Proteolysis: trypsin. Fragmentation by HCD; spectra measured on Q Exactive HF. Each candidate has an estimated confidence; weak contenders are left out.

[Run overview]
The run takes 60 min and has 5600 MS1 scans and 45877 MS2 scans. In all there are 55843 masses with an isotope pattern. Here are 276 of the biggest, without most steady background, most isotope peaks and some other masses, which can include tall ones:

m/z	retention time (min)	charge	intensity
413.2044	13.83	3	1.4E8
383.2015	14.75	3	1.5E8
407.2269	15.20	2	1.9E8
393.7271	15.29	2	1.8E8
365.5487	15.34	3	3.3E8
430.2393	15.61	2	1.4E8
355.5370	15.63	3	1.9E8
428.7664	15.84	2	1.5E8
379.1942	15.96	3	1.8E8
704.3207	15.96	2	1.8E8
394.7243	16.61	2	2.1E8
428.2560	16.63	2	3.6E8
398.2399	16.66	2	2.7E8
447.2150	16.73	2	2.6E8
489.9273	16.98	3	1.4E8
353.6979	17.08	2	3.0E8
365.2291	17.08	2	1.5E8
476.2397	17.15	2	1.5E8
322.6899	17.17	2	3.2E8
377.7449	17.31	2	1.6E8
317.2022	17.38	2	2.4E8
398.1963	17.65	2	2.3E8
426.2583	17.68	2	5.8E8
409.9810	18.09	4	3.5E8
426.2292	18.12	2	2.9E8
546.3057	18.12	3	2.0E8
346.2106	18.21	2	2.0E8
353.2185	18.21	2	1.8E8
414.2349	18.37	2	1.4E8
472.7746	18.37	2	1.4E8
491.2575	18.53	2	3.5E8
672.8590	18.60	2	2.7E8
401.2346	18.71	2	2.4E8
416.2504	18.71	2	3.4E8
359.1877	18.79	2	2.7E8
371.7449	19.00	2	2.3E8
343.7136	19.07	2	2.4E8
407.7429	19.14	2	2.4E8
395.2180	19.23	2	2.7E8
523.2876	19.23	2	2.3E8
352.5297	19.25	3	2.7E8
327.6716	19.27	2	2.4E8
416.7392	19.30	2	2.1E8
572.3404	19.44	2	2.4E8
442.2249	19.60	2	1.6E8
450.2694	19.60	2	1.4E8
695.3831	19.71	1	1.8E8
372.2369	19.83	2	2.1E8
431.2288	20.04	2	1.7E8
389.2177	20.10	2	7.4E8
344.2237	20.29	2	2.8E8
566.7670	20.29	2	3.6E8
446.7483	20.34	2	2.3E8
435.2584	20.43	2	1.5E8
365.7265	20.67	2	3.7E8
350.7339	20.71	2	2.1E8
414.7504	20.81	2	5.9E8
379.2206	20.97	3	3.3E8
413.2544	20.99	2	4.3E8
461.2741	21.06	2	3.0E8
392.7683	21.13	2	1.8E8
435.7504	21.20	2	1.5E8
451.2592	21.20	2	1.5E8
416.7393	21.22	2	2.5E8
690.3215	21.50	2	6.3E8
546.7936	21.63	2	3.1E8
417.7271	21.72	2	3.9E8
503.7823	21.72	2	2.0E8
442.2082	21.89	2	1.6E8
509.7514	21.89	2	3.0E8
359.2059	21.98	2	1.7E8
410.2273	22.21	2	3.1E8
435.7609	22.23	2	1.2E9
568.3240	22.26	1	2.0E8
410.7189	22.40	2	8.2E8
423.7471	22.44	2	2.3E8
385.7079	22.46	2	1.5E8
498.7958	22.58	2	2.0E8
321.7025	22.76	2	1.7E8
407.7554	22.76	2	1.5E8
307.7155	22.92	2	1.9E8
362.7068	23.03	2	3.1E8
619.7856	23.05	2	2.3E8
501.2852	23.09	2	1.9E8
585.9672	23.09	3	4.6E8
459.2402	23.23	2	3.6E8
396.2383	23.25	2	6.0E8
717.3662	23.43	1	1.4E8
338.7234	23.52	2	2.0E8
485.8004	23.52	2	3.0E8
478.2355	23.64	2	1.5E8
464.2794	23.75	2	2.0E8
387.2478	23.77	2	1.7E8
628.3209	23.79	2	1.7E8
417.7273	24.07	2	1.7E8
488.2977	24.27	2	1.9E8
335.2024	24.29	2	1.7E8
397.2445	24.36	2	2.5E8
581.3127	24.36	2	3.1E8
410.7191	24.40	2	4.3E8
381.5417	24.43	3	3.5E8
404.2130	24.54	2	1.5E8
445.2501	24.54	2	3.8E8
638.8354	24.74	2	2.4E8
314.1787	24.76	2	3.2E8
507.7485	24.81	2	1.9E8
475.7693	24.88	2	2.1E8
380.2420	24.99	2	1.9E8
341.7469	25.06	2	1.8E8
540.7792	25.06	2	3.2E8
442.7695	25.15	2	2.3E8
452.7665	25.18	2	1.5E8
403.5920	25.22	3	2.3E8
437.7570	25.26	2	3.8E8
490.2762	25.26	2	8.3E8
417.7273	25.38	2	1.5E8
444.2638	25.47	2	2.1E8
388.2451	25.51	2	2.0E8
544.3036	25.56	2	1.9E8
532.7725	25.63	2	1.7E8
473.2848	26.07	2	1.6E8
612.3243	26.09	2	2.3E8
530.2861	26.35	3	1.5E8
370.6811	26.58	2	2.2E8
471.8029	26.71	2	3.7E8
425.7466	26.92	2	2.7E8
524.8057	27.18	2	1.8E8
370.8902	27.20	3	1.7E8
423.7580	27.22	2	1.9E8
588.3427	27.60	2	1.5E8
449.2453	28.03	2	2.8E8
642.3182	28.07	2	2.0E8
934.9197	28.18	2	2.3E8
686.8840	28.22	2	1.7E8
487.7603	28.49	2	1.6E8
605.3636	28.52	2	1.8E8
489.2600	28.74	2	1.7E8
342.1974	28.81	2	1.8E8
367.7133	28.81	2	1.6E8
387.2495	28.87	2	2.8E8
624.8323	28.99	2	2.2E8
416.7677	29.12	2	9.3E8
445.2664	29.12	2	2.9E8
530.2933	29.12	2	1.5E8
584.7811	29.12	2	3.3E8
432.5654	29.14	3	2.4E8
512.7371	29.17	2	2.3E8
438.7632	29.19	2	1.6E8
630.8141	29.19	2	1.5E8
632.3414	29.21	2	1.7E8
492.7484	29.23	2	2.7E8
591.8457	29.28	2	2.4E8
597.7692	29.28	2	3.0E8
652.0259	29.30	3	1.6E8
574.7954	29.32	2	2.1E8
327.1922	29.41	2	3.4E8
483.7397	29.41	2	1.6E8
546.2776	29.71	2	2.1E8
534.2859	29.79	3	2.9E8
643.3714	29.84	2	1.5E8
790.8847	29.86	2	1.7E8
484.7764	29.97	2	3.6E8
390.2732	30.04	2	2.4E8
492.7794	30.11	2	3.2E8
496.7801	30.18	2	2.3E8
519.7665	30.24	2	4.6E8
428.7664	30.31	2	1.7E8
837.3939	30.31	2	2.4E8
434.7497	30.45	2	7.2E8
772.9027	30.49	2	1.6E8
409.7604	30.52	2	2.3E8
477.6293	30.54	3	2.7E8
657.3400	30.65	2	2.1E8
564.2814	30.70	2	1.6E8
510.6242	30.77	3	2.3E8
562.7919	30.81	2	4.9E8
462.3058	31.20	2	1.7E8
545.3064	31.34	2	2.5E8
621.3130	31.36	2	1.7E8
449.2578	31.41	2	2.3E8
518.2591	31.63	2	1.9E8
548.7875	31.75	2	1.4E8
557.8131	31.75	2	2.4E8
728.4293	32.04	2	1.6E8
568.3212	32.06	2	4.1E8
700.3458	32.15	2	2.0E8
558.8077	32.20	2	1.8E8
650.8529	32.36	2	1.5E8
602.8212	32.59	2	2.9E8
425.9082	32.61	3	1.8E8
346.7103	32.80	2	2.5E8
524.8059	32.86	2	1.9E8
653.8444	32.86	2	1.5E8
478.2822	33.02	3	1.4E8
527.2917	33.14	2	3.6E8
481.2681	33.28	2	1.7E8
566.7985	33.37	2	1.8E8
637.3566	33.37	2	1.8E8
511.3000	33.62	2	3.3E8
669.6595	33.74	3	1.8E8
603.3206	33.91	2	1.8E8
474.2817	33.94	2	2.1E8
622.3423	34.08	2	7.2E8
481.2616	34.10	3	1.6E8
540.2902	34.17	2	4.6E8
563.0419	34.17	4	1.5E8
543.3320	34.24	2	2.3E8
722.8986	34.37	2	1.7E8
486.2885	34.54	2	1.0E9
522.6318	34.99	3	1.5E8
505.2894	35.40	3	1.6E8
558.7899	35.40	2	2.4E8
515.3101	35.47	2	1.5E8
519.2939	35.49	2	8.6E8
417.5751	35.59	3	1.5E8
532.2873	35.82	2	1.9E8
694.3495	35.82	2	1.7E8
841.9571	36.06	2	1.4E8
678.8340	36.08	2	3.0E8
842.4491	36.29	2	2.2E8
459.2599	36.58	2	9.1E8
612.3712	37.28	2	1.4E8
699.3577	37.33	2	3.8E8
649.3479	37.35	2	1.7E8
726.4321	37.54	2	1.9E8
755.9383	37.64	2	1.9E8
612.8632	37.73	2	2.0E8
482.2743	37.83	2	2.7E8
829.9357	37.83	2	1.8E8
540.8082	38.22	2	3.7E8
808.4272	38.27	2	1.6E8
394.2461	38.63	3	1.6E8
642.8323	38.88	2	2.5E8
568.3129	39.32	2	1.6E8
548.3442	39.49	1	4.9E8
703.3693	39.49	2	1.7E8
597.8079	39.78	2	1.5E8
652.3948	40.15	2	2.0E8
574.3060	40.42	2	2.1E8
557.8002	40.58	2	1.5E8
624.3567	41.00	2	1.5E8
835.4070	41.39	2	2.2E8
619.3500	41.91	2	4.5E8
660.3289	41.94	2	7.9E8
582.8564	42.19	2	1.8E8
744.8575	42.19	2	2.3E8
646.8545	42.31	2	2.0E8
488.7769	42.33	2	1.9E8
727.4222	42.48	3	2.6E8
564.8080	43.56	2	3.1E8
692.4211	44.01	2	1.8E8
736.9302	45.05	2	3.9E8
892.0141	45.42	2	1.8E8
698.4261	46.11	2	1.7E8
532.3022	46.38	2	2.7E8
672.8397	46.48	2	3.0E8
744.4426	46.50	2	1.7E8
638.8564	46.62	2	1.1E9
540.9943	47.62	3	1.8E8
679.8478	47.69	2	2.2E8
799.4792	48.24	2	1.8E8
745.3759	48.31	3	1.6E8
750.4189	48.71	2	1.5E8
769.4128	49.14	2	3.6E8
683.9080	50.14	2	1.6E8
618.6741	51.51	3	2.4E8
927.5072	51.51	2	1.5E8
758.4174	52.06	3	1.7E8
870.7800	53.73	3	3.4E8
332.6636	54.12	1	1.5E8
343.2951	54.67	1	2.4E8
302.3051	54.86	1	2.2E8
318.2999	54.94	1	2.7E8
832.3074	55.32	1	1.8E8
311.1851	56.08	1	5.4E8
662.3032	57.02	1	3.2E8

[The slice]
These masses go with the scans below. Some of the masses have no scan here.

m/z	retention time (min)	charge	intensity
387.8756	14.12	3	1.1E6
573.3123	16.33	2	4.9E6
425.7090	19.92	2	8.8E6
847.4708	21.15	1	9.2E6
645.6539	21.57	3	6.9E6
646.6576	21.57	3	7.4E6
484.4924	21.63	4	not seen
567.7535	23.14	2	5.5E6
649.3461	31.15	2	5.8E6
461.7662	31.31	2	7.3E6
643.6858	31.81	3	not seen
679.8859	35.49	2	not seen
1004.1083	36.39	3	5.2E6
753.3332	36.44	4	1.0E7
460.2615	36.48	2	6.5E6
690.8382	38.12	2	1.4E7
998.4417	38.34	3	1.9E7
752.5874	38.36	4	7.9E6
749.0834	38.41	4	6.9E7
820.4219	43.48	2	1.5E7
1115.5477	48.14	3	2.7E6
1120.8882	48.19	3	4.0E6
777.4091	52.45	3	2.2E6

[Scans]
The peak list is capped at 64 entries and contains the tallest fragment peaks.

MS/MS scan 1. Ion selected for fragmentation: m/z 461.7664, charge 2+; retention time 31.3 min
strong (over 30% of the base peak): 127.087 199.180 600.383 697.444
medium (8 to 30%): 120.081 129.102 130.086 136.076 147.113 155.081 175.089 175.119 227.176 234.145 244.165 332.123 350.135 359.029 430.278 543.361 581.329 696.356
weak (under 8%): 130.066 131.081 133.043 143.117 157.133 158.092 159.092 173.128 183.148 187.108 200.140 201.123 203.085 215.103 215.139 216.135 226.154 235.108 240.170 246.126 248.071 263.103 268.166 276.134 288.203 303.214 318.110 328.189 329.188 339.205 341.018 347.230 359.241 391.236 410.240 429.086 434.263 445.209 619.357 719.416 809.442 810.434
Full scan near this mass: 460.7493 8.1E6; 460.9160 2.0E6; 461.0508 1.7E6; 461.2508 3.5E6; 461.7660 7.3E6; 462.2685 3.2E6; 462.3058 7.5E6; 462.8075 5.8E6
ID: LIDFSLSK
Confidence: 0.99
Identified fragments:
a2	199.180
imm(F)	120.081
y6	696.356
y1-H2O	129.102
y2	234.145
b2	227.176
y1	147.113
internal DFS	350.135
internal DFS-H2O	332.123
y1-NH3	130.086
y5	581.329
y7	809.442
y4	434.263
y3	347.230
y2-H2O	216.135

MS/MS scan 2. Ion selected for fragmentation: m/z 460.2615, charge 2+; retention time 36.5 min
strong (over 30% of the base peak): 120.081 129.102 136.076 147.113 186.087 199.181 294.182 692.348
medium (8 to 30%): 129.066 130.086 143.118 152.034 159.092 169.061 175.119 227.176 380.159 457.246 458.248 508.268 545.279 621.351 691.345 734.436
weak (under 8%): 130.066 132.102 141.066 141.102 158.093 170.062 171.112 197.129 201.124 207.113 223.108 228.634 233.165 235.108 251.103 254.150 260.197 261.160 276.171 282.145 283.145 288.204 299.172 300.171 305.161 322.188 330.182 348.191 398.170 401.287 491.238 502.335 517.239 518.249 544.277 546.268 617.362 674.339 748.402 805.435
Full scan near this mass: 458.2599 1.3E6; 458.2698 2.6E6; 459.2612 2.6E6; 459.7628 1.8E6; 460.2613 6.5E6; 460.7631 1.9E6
ID: GQILWFR
Confidence: 0.85
Identified fragments:
imm(F)	120.081
b2	186.087
y4	621.351
b2-NH3	169.061
y1	175.119
y5	734.436
y3	508.268
imm(W)	159.092
y2	322.188
a2	158.093
y2-NH3	305.161
b3	299.172
y3-NH3	491.238
b2-NH3 M+1	170.062
b3-NH3	282.145

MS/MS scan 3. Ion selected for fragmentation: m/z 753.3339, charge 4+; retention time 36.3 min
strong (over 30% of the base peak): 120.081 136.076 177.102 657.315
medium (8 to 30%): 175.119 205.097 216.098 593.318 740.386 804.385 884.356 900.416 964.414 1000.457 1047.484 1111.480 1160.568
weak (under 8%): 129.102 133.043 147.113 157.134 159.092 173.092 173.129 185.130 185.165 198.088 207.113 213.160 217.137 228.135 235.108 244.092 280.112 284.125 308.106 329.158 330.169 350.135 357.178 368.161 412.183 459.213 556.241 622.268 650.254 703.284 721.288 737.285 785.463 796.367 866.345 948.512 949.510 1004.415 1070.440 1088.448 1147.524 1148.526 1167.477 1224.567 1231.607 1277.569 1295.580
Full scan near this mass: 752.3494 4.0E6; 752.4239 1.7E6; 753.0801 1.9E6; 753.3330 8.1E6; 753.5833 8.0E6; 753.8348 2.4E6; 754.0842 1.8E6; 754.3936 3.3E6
ID: GFYADYHSFPADQNTALFC(+57.02)FPTHM(+15.99)R with an M+1 precursor
Confidence: 0.90
Identified fragments:
imm(F)	120.081
imm(Y)	136.076
a2	177.102
y5	657.315
y5-CH4SO	593.318
y8-CH4SO	1047.484
y7-CH4SO	900.416
y7	964.414
y8	1111.480
y6	804.385
b2	205.097
y6-CH4SO	740.386
y9-CH4SO	1160.568
y1	175.119
internal NT	216.098
y9	1224.567
internal PAD	284.125
internal DQ	244.092
b3	368.161
y10-CH4SO	1231.607
b9	1088.448
imm(C(cam))	133.043
y8²⁺	556.241
internal YA-CO	207.113
internal AL-CO	157.134
y3	459.213
internal FC(+57.02)	308.106
internal FC(+57.02)-CO	280.112
internal YAD	350.135
b9-H2O	1070.440
internal PADQ	412.183
internal TA	173.092
y5²⁺	329.158
internal NT-H2O	198.088
internal YA	235.108
internal AL	185.130

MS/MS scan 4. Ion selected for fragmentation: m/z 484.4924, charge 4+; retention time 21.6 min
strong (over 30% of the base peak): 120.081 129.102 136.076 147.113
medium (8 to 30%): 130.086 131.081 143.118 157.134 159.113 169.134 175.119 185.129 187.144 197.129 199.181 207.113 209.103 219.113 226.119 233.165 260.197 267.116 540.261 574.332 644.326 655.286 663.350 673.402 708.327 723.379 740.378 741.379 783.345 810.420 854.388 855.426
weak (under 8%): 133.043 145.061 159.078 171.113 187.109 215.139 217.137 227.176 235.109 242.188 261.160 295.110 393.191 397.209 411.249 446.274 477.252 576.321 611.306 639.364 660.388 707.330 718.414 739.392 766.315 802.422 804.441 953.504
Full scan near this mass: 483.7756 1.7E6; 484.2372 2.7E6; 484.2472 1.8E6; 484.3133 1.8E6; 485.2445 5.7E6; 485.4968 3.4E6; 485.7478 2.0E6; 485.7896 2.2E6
ID: GSVAYGADKEAFKVDSYK
Confidence: 0.90
Identified fragments:
imm(Y)	136.076
y1-H2O	129.102
imm(F)	120.081
y1	147.113
y1-NH3	130.086
b3-H2O	226.119
b2	145.061
internal AFKV	446.274
y5	611.306
y3	397.209
y6	739.392

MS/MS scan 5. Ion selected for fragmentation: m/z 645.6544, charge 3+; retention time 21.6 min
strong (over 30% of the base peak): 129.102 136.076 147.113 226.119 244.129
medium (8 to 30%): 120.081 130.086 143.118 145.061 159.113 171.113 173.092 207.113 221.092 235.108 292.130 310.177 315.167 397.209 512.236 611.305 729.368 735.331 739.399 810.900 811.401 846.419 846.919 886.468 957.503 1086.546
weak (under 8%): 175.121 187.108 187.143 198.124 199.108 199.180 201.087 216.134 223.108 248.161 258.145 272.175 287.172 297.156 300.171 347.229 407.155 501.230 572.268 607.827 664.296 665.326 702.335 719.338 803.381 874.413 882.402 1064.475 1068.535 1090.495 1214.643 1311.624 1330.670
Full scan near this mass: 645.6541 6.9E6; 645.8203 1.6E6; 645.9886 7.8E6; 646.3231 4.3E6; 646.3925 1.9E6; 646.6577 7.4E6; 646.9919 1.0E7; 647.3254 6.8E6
The same neutral mass as scan 4, in a different charge state and at about the same time. Shared peaks include scan 4's b2, y1, y3, y5 and y6.
ID: GSVAYGADKEAFKVDSYK
Confidence: 0.99
Identified fragments:
b3-H2O	226.119
y1-H2O	129.102
imm(Y)	136.076
b3	244.129
y1	147.113
internal AY-CO	207.113
y3	397.209
b4	315.167
y9	1086.546
y8	957.503
y1-NH3	130.086
y14²⁺ M+1	811.401
y15²⁺ M+1	846.919
y13²⁺	729.368
y5	611.305
y15²⁺	846.419
y14²⁺	810.900
y4	512.236
y6	739.399
y7	886.468
internal AYG	292.130
internal SV-CO	159.113
b2	145.061
internal VA-CO	143.118
y2	310.177
internal VA	171.113
internal EA-CO	173.092
internal YG	221.092
internal AY	235.108
imm(F)	120.081
internal EA	201.087
a4	287.172
internal YGAD	407.155
y10	1214.643
internal SV	187.108
b4-H2O	297.156
a3	216.134
y9-H2O	1068.535
y10²⁺	607.827
internal KE	258.145
y3²⁺	199.108

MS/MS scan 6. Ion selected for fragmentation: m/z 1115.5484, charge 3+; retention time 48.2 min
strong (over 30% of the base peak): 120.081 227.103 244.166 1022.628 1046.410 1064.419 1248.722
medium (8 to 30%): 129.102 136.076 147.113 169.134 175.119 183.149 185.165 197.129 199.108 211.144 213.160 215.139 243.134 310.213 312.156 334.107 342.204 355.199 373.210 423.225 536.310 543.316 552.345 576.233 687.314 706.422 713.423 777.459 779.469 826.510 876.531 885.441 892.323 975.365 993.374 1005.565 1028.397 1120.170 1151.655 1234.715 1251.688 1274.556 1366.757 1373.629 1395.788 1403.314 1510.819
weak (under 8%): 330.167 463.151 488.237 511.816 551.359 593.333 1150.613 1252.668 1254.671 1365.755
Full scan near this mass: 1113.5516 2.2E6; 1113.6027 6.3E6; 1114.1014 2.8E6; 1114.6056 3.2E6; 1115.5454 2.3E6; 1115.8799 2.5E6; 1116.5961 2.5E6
ID: TGDTLC(+57.02)DETAPIVLESMDFPEPVIGIAVEPK with an M+1 precursor
Confidence: 0.99
Identified fragments:
y12	1248.722
y2	244.166
y10	1022.628
b10	1064.419
b10-H2O	1046.410
imm(F)	120.081
internal PE	227.103
y7	713.423
b12	1274.556
y5	543.316
internal PIV	310.213
internal LE	243.134
y8	826.510
internal PI-CO	183.149
y3-H2O	355.199
internal PV-CO	169.134
internal PV	197.129
b13	1373.629
internal PI	211.144
y1-H2O	129.102
internal PE-CO	199.108
y13	1395.788
internal IV	213.160
internal SMD	334.107
internal DTL-H2O	312.156
y14	1510.819
internal VLE	342.204
internal TL	215.139
internal PEPV	423.225
y1	147.113
y11	1151.655
internal IV-CO	185.165
b9-H2O	975.365
b9	993.374
internal PEPVI	536.310
b8	892.323
y3	373.210
internal PVIGIA	551.359
internal ESMD	463.151
internal PEPVIG	593.333
internal DTL	330.167
y10²⁺	511.816
b5	488.237

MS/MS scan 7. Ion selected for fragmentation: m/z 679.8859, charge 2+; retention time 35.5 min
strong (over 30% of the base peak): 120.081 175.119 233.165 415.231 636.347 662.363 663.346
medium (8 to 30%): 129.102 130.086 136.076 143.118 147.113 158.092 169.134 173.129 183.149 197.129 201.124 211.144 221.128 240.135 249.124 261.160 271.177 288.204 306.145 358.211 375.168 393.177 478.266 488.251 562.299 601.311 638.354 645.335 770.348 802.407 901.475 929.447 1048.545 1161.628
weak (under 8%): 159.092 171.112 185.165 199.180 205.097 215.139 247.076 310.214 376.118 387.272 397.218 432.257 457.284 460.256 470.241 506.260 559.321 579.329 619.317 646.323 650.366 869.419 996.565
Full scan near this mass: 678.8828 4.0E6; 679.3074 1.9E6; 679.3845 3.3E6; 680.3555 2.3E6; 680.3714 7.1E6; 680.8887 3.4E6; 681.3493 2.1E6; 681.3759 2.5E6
ID: VPLFVNEGDVLR with an M+1 precursor
Confidence: 0.90
Identified fragments:
y1	175.119
imm(F)	120.081
y9	1048.545
y2-NH3	271.177
internal PLF	358.211
y8	901.475
b2	197.129
y7	802.407
y1-NH3	158.092
y10	1161.628
a2	169.134
y2	288.204
y5	559.321
b4	457.284
y3	387.272
b3	310.214

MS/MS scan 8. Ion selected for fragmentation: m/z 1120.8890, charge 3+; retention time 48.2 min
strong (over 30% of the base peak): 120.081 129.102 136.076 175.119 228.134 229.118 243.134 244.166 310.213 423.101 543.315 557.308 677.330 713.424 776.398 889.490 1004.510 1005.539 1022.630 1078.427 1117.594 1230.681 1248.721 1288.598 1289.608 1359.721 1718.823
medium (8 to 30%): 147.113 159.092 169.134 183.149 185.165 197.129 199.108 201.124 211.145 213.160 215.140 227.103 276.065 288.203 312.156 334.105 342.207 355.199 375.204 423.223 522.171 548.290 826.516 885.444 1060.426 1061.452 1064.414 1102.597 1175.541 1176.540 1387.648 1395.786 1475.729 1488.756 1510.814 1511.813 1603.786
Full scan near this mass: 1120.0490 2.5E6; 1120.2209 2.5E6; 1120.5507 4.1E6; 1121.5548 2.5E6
ID: TGDTLC(+57.02)DETAPIVLESM(+15.99)DFPEPVIGIAVEPK with an M+1 precursor
Confidence: 0.90
Identified fragments:
y12	1248.721
imm(F)	120.081
y2	244.166
y10	1022.630
y1-H2O	129.102
y5	543.315
y7	713.424
internal PIV	310.213
y1	147.113
y3-H2O	355.199
y8	826.516
y14 M+1	1511.813
b10	1064.414
y13	1395.786
y14	1510.814
internal PEPV	423.223

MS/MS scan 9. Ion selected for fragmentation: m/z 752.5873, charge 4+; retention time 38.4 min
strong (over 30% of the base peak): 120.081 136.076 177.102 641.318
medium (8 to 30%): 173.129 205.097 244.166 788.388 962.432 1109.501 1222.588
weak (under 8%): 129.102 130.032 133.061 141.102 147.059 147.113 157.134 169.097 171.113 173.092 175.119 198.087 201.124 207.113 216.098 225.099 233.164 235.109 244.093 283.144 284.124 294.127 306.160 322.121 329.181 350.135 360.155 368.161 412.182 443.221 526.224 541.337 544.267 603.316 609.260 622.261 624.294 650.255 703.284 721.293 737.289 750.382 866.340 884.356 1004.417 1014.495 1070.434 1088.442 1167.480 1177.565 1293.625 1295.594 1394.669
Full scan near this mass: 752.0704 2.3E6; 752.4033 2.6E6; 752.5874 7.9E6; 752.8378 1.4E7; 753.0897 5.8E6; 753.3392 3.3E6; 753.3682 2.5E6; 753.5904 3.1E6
ID: GFYADYHSFPADQNTALFC(+71.04)FPTHMR
Confidence: 0.90
Identified fragments:
imm(F)	120.081
imm(Y)	136.076
a2	177.102
y5	641.318
y7	962.432
y8	1109.501
y6	788.388
b2	205.097
y9	1222.588
y1	175.119
internal NT	216.098
internal PAD	284.124
y10	1293.625
b3	368.161
internal FC(+71.04)-CO	294.127
internal YA-CO	207.113
y2	306.160
y4	544.267
y3	443.221
internal FC(+71.04)	322.121
b9	1088.442
internal TA	173.092
internal PADQ	412.182
internal YAD	350.135
internal DQ	244.093
internal PA-CO	141.102
internal NT-H2O	198.087
b9-H2O	1070.434
y11	1394.669
internal PA	169.097
y5-NH3	624.294
internal PADQN	526.224
internal HS	225.099
b10-H2O	1167.480
internal YA	235.109

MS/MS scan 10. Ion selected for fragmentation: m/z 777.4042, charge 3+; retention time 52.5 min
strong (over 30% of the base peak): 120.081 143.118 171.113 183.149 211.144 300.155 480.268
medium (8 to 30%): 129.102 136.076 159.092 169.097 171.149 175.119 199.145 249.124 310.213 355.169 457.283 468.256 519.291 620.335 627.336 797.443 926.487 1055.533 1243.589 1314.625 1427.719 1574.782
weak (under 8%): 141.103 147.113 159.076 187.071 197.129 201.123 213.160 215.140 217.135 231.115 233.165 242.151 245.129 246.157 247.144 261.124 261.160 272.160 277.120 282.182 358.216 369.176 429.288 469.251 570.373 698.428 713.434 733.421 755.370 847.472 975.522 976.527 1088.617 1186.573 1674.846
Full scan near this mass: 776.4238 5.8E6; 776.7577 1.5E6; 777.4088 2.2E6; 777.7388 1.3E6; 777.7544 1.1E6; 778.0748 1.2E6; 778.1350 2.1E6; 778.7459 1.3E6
ID: GLEFPIVFLAGMEEGLFPHAR
Confidence: 0.99
Identified fragments:
a2	143.118
b2	171.113
internal PI-CO	183.149
internal PI	211.144
imm(F)	120.081
y4	480.268
b3	300.155
y12	1314.625
internal PIV	310.213
y11	1243.589
y5	627.336
y7	797.443
y1	175.119
internal FPIV	457.283
y9	1055.533
y8	926.487
y14	1574.782
y13	1427.719
internal EF-CO	249.124
internal EG	187.071
internal VF	247.144
internal FPI	358.216
y10	1186.573
internal EG-CO	159.076
internal FP	245.129
y2	246.157
internal FL-CO	233.165
internal FP-CO	217.135
internal EF	277.120
internal IV	213.160
internal LAG	242.151
internal FL	261.160
a3	272.160

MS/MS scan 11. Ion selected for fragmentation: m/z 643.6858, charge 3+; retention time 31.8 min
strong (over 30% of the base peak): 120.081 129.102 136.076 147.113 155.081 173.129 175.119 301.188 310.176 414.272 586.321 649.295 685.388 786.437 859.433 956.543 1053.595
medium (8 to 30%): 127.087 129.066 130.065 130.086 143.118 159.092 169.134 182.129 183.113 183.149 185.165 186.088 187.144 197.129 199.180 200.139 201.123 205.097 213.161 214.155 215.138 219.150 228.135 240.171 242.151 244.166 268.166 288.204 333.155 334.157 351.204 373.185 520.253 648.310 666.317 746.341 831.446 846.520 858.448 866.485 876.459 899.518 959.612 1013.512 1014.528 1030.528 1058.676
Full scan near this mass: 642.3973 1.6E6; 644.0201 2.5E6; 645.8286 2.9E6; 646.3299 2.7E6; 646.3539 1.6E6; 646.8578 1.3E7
ID: QLGTHEPLPGITVGDIGPK
Confidence: 0.99
Identified fragments:
y8	786.437
y1-H2O	129.102
internal PG	155.081
y6	586.321
y1	147.113
y4	414.272
b6-NH3	649.295
y7	685.388
y3	301.188
internal TV-CO	173.129
b8-NH3	859.433
y11	1053.595
y10	956.543
y2	244.166
internal IT-H2O	197.129
internal TV	201.123
internal TV-H2O	183.113
b8	876.459
internal IT-CO	187.144
a2	214.155
y1-NH3	130.086
b6-H2O	648.310
b7-NH3	746.341
b6	666.317
internal IT	215.138
internal LPG	268.166
b8-H2O	858.448
internal PG-CO	127.087
b10-NH3	1013.512
b2	242.151
b10	1030.528
b5-NH3	520.253
y9	899.518
b7-H2O²⁺	373.185

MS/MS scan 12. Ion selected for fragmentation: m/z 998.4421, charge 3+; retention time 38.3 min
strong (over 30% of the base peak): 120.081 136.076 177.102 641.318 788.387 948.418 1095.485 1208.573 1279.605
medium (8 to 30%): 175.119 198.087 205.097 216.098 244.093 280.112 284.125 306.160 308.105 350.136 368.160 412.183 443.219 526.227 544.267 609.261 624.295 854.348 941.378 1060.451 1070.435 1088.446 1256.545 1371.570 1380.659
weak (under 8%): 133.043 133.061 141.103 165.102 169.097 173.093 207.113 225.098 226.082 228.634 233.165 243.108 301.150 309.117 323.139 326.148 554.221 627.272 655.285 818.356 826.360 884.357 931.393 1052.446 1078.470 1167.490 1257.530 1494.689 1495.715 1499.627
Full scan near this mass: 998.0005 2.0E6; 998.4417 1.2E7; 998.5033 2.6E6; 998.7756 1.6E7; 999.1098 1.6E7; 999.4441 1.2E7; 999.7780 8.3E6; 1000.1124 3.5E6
Compared with scan 9, this peptide measures about 14.02 Da lighter. The peaks in common include scan 9's b3, b9, y1, y2, y3, y4, y5 and y6. Moved by the same mass: scan 9's y7 to 948.418, y8 to 1095.485, y9 to 1208.573, y10 to 1279.605, y11 to 1380.659.
ID: GFYADYHSFPADQNTALFC(+57.02)FPTHMR
Confidence: 0.99
Identified fragments:
imm(Y)	136.076
y8	1095.485
y5	641.318
y7	948.418
imm(F)	120.081
y9	1208.573
y6	788.387
a2	177.102
y10	1279.605
b9	1088.446
y1	175.119
b3	368.160
b9-H2O	1070.435
internal NT	216.098
b12	1371.570
y2	306.160
b7	854.348
internal PADQ	412.183
b2	205.097
internal PAD	284.125
y11	1380.659
b8	941.378
y3	443.219
internal FC(+57.02)	308.105
b11	1256.545
internal YAD	350.136
a5	526.227
internal FC(+57.02)-CO	280.112
y4	544.267
internal DQ	244.093
internal NT-H2O	198.087
y5-NH3	624.295
a9	1060.451
y12	1494.689
internal PA	169.097
b13	1499.627
internal PADQNT	627.272
internal HS	225.098
b5	554.221
internal TA	173.093
imm(C(cam))	133.043
internal PA-CO	141.103
y8-NH3	1078.470
internal QN	243.108
y7-NH3	931.393
b10-H2O	1167.490

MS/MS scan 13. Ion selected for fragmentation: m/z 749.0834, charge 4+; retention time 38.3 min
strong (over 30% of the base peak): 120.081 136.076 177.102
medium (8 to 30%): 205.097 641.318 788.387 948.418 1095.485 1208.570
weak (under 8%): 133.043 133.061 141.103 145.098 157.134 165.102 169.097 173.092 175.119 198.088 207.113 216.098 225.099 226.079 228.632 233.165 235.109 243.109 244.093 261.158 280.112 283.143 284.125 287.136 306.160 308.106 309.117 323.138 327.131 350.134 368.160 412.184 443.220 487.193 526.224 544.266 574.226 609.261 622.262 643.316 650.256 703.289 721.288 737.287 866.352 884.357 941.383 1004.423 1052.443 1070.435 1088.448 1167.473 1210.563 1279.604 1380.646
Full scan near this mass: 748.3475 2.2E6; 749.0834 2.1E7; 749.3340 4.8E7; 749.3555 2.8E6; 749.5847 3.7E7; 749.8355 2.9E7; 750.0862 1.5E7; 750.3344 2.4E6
Same neutral mass as scan 12, at another charge and at about the same time. Shared peaks include scan 12's y4, y5, y6, y7, y8, y9, y10 and y11.
ID: GFYADYHSFPADQNTALFC(+57.02)FPTHMR
Confidence: 0.99
Identified fragments:
imm(F)	120.081
imm(Y)	136.076
a2	177.102
y5	641.318
y8	1095.485
y7	948.418
b2	205.097
y6	788.387
y9	1208.570
y1	175.119
internal NT	216.098
internal PAD	284.125
imm(C(cam))	133.043
b3	368.160
internal YA-CO	207.113
y2	306.160
y10	1279.604
internal FC(+57.02)	308.106
internal DQ	244.093
internal FC(+57.02)-CO	280.112
y3	443.220
internal LF-CO	233.165
internal TA	173.092
internal PADQ	412.184
internal NT-H2O	198.088
internal YAD	350.134
internal PA-CO	141.103
internal YA	235.109
internal PA	169.097
y4	544.266
b9	1088.448
internal NTA	287.136
internal PADQN	526.224
internal HS	225.099
internal QN	243.109
internal TA-CO	145.098
b8	941.383
y11	1380.646
internal LF	261.158
b9-H2O	1070.435
internal ADYH	487.193

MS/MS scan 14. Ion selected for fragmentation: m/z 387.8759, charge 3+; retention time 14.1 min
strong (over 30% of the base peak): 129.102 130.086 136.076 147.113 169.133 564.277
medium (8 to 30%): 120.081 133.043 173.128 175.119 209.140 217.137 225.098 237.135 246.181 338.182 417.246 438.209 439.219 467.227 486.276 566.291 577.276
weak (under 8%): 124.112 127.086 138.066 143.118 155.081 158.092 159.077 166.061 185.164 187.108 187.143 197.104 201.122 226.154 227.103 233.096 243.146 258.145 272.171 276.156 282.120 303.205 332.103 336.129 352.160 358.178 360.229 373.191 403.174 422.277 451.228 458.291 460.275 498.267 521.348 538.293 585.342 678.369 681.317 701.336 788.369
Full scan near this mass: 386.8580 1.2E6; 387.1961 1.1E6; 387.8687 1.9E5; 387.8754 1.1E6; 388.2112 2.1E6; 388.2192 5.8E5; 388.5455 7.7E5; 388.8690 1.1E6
ID: KPM(+15.99)LVC(+57.02)GGGVK
Confidence: 0.99
Identified fragments:
y1-H2O	129.102
y1	147.113
y1-NH3	130.086
imm(C(cam))	133.043
y2	246.181
b4	486.276
y5	417.246
y6	577.276
b3	373.191
b5	585.342
y4	360.229
b4-CH4SO	422.277
b2	226.154
b5-CH4SO	521.348
internal C(+57.02)GGG	332.103
internal PM(+15.99)L	358.178
y3	303.205

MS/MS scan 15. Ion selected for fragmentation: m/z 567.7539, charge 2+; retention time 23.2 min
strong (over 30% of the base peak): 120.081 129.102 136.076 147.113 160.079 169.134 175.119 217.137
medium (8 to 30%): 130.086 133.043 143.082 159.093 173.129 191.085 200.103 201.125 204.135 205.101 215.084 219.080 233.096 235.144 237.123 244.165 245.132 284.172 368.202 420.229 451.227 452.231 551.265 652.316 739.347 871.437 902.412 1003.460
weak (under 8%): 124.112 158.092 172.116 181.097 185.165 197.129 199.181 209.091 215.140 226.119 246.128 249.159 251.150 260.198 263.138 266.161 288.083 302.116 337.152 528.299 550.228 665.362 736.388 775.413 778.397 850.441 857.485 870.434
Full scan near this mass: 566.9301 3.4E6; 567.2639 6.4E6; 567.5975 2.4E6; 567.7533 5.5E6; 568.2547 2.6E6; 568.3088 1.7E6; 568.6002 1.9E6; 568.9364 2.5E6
ID: MTYSTMC(+57.02)IK
Confidence: 0.99
Identified fragments:
imm(Y)	136.076
y1-H2O	129.102
y1	147.113
a2	205.101
y6	739.347
y1-NH3	130.086
y7	902.412
b2	233.096
y3	420.229
y5	652.316
y8	1003.460
y4	551.265
imm(C(cam))	133.043
b2-H2O	215.084
y2	260.198

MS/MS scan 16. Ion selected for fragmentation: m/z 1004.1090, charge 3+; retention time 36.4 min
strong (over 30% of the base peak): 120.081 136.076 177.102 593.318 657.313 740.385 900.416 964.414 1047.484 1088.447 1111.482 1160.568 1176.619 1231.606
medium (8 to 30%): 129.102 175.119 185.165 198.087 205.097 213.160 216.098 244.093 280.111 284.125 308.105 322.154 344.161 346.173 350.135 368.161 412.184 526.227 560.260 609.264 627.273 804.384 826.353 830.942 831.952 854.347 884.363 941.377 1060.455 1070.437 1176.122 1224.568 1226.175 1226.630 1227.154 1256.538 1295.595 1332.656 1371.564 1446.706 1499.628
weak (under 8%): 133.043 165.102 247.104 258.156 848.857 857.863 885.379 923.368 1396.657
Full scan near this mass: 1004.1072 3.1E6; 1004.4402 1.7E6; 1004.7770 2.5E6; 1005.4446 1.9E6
ID: GFYADYHSFPADQNTALFC(+57.02)FPTHM(+15.99)R with an M+1 precursor
Confidence: 0.99
Identified fragments:
imm(Y)	136.076
y8-CH4SO	1047.484
y5	657.313
y5-CH4SO	593.318
imm(F)	120.081
y7-CH4SO	900.416
y8	1111.482
y9-CH4SO	1160.568
b9	1088.447
y7	964.414
a2	177.102
y6-CH4SO	740.385
y10-CH4SO	1231.606
b9-H2O	1070.437
y6	804.384
y9	1224.568
y1	175.119
b12	1371.564
b3	368.161
b8	941.377
b7	854.347
y10	1295.595
internal NT	216.098
internal PAD	284.125
b11	1256.538
internal DQ	244.093
b2	205.097
internal PADQN	526.227
internal PADQ	412.184
b13	1499.628
a7	826.353
y11-CH4SO	1332.656
internal YAD	350.135
y2	322.154
a9	1060.455
internal FC(+57.02)	308.105
y4	560.260
internal FC(+57.02)-CO	280.111
internal PADQNT	627.273
internal NT-H2O	198.087
b8-H2O	923.368
y11	1396.657
b15-H2O²⁺	848.857
b15²⁺	857.863
y2-CH4SO	258.156
imm(C(cam))	133.043

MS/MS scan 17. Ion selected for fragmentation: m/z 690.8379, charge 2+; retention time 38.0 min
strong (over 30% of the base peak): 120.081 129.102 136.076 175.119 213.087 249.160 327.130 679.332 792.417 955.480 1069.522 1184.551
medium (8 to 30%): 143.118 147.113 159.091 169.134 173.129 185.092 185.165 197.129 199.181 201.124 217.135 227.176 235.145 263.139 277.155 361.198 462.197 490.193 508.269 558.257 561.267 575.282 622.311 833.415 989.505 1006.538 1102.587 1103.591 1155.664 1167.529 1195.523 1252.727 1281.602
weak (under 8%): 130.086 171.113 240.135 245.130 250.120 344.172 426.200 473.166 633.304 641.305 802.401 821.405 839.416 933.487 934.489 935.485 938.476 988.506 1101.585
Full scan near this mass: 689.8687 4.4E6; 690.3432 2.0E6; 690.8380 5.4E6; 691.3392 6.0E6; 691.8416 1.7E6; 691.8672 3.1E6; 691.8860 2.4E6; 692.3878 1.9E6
ID: VPDNYLGNFWR
Confidence: 0.99
Identified fragments:
y5	679.332
imm(Y)	136.076
y6	792.417
y9	1184.551
y8	1069.522
y1	175.119
internal PD	213.087
internal YL-CO	249.160
internal PDN	327.130
imm(F)	120.081
y7	955.480
a2	169.134
y10	1281.602
internal PD-CO	185.092
internal PDNY	490.193
imm(W)	159.091
internal YL	277.155
b2	197.129
y9-NH3	1167.529
y2	361.198
y4	622.311
internal LG-CO	143.118
y3	508.269
internal LG	171.113
b4	426.200
y10²⁺	641.305
y2-NH3	344.172

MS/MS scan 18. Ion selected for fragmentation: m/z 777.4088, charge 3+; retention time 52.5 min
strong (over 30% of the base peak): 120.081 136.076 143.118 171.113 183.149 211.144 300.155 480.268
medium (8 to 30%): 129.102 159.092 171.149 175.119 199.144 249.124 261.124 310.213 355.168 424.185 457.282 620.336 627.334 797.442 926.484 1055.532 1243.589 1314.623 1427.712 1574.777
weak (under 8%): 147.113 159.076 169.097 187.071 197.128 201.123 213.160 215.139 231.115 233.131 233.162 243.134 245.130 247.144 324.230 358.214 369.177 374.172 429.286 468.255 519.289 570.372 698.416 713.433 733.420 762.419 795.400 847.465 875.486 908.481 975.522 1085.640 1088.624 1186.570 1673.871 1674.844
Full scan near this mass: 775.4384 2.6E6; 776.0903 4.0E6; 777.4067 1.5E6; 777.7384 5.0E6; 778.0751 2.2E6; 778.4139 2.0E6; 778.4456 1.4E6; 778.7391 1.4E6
Same precursor as scan 10 and at about the same time. Recurring here: that scan's y7, y8, y9, y10, y11, y12, y13 and y14.
ID: GLEFPIVFLAGMEEGLFPHAR
Confidence: 0.99
Identified fragments:
a2	143.118
b2	171.113
internal PI-CO	183.149
internal PI	211.144
imm(F)	120.081
y4	480.268
b3	300.155
y11	1243.589
y12	1314.623
internal PIV	310.213
y7	797.442
internal FPIV	457.282
y5	627.334
y8	926.484
y1	175.119
y14	1574.777
y13	1427.712
y9	1055.532
internal FP	245.130
y10	1186.570
internal VF	247.144
internal LE-CO	215.139
internal IV	213.160
internal FPI	358.214
internal EFP	374.172
internal EG	187.071
y8-H2O	908.481
internal EG-CO	159.076
internal LE	243.134

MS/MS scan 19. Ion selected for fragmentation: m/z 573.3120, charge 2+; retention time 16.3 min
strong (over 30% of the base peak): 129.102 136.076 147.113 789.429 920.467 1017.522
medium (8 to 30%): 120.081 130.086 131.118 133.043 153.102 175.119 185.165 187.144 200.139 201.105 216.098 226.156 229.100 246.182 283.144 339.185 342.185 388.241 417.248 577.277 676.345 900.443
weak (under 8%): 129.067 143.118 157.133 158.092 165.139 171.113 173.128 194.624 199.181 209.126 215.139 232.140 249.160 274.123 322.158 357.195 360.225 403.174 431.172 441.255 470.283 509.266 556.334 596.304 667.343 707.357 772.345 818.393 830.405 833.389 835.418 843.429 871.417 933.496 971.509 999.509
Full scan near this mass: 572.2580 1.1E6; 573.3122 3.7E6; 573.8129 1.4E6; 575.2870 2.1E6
Relative to scan 14, the neutral mass is about 16.00 Da lighter. The peaks in common include scan 14's b2, y1, y2, y4, y5 and y6. Moved by the same mass: scan 14's b3 to 357.195, b4 to 470.283.
ID: KPMLVC(+57.02)GGGVK
Confidence: 0.99
Identified fragments:
y1-H2O	129.102
y10	1017.522
y1	147.113
y8	789.429
y9	920.467
y7	676.345
y6	577.277
y1-NH3	130.086
internal PM	229.100
internal PM-CO	201.105
internal PML	342.185
b2	226.156
b9	900.443
y2	246.182
y5	417.248
b3-H2O	339.185
imm(C(cam))	133.043
b10	999.509
y5²⁺	209.126
internal PMLV	441.255
b3	357.195
y4	360.225
b8	843.429
y10²⁺	509.266
b4	470.283

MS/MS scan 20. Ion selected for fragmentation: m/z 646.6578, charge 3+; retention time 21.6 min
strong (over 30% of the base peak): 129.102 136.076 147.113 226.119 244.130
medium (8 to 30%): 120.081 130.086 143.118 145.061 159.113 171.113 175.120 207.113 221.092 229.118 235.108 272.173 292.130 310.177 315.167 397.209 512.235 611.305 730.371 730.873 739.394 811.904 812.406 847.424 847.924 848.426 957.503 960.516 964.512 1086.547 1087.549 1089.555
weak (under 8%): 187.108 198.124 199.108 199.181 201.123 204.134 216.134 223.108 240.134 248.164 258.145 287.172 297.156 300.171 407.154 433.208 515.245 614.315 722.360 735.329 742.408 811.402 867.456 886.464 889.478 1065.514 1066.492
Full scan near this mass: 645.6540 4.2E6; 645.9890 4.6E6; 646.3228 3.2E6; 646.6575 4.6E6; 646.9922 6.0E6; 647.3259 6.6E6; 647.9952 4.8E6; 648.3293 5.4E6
ID: GSVAYGADKEAFKVDSYK with an M+3 precursor
Confidence: 0.99
Identified fragments:
b3-H2O	226.119
y1-H2O	129.102
imm(Y)	136.076
b3	244.130
y1	147.113
internal AY-CO	207.113
y3	397.209
b4	315.167
y1-NH3	130.086
internal SV-CO	159.113
internal AYG	292.130
b2	145.061
internal VA-CO	143.118
y2	310.177
imm(F)	120.081
y8	957.503
y9 M+1	1087.549
internal VA	171.113
y9	1086.547
y5	611.305
internal AY	235.108
y6	739.394
internal YG	221.092
y4	512.235
y7	886.464
a4	287.172
internal SV	187.108
a3	216.134
b4-H2O	297.156
internal KE-H2O	240.134
internal YGAD	407.154
internal KE	258.145
y3²⁺	199.108

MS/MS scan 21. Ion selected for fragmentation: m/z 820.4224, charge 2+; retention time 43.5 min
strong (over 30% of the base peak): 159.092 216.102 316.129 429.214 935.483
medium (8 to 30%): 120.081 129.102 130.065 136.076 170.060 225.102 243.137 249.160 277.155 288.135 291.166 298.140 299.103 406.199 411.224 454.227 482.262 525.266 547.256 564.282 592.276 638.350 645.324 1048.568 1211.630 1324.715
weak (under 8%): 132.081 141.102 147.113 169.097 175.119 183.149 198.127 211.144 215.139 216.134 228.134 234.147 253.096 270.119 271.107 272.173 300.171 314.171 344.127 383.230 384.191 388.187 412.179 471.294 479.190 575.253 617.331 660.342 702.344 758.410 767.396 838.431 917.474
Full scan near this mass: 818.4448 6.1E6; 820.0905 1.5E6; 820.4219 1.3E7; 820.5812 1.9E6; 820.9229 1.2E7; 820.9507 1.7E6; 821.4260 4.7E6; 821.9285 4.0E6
ID: WELYIPAELAYGSK
Confidence: 0.99
Identified fragments:
y9	935.483
b2	316.129
imm(W)	159.092
b3	429.214
imm(Y)	136.076
a2	288.135
y4	454.227
internal PAE	298.140
y10	1048.568
internal LY	277.155
y5	525.266
internal PAELA	482.262
internal LY-CO	249.160
internal IPAE	411.224
y1-H2O	129.102
y6	638.350
y11	1211.630
internal PAELAY	645.324
b4	592.276
internal ELY	406.199
y12	1324.715
y3	291.166
a4	564.282
internal PA	169.097
y7	767.396
y9-H2O	917.474
y1	147.113
y8	838.431
internal IP-CO	183.149
internal PA-CO	141.102
y2-H2O	216.134
internal IP	211.144
internal AEL	314.171
internal ELY-H2O	388.187
y2	234.147

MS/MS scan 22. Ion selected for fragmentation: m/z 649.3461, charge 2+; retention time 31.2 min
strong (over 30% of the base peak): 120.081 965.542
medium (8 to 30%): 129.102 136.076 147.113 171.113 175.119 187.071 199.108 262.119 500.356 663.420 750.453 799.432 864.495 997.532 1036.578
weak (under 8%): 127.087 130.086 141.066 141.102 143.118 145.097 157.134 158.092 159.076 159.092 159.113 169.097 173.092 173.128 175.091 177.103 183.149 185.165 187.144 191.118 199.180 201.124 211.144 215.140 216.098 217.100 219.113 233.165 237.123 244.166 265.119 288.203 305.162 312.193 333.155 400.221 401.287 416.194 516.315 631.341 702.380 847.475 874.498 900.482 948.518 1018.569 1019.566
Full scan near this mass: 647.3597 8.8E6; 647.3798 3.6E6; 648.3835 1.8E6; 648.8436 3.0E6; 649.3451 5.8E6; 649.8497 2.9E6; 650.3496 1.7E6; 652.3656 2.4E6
ID: GELPTPADVIER with an M+1 precursor
Confidence: 0.98
Identified fragments:
y7	799.432
y1	175.119
y9	997.532
b2	187.071
a2	159.076
y4	516.315
y8	900.482
y5	631.341
y7²⁺	400.221
y6	702.380
y1-NH3	158.092
internal LPT	312.193

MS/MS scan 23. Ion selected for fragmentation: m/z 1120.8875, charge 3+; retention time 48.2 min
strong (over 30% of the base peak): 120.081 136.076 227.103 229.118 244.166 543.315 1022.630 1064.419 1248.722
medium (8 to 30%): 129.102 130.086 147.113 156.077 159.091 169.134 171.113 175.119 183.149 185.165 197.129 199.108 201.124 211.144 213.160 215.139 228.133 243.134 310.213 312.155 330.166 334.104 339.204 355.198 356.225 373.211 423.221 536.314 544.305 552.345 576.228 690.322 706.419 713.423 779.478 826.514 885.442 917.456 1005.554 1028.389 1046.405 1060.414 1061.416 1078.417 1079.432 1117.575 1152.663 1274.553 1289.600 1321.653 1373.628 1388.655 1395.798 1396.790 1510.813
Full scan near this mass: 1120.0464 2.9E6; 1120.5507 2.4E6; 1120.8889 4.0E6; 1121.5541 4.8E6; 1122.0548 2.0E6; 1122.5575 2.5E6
ID: TGDTLC(+57.02)DETAPIVLESM(+15.99)DFPEPVIGIAVEPK with an M+1 precursor
Confidence: 0.90
Identified fragments:
y12	1248.722
y2	244.166
imm(F)	120.081
y10	1022.630
y5	543.315
b10	1064.419
y1-H2O	129.102
y7	713.423
internal PIV	310.213
b10-H2O	1046.405
b12	1274.553
y1	147.113
y8	826.514
y3-H2O	355.198
internal DTL-H2O	312.155
b13	1373.628
y14	1510.813
y13 M+1	1396.790
y13	1395.798
y1-NH3	130.086
internal DTL	330.166
y3	373.211

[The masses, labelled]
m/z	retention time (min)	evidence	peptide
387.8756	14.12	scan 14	KPM(+15.99)LVC(+57.02)GGGVK
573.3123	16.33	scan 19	KPMLVC(+57.02)GGGVK
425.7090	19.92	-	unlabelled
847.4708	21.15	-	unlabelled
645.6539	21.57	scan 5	GSVAYGADKEAFKVDSYK
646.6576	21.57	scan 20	GSVAYGADKEAFKVDSYK with an M+3 precursor
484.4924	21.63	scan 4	GSVAYGADKEAFKVDSYK
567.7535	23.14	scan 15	MTYSTMC(+57.02)IK
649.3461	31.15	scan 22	GELPTPADVIER with an M+1 precursor
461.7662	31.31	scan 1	LIDFSLSK
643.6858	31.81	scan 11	QLGTHEPLPGITVGDIGPK
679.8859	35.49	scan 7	VPLFVNEGDVLR with an M+1 precursor
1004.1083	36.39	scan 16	GFYADYHSFPADQNTALFC(+57.02)FPTHM(+15.99)R with an M+1 precursor
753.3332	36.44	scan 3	GFYADYHSFPADQNTALFC(+57.02)FPTHM(+15.99)R with an M+1 precursor
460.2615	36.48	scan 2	GQILWFR
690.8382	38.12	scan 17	VPDNYLGNFWR
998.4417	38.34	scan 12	GFYADYHSFPADQNTALFC(+57.02)FPTHMR
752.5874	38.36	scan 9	GFYADYHSFPADQNTALFC(+71.04)FPTHMR
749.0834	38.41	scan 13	GFYADYHSFPADQNTALFC(+57.02)FPTHMR
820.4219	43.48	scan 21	WELYIPAELAYGSK
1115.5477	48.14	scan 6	TGDTLC(+57.02)DETAPIVLESMDFPEPVIGIAVEPK with an M+1 precursor
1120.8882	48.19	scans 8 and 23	TGDTLC(+57.02)DETAPIVLESM(+15.99)DFPEPVIGIAVEPK with an M+1 precursor
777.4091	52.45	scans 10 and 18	GLEFPIVFLAGMEEGLFPHAR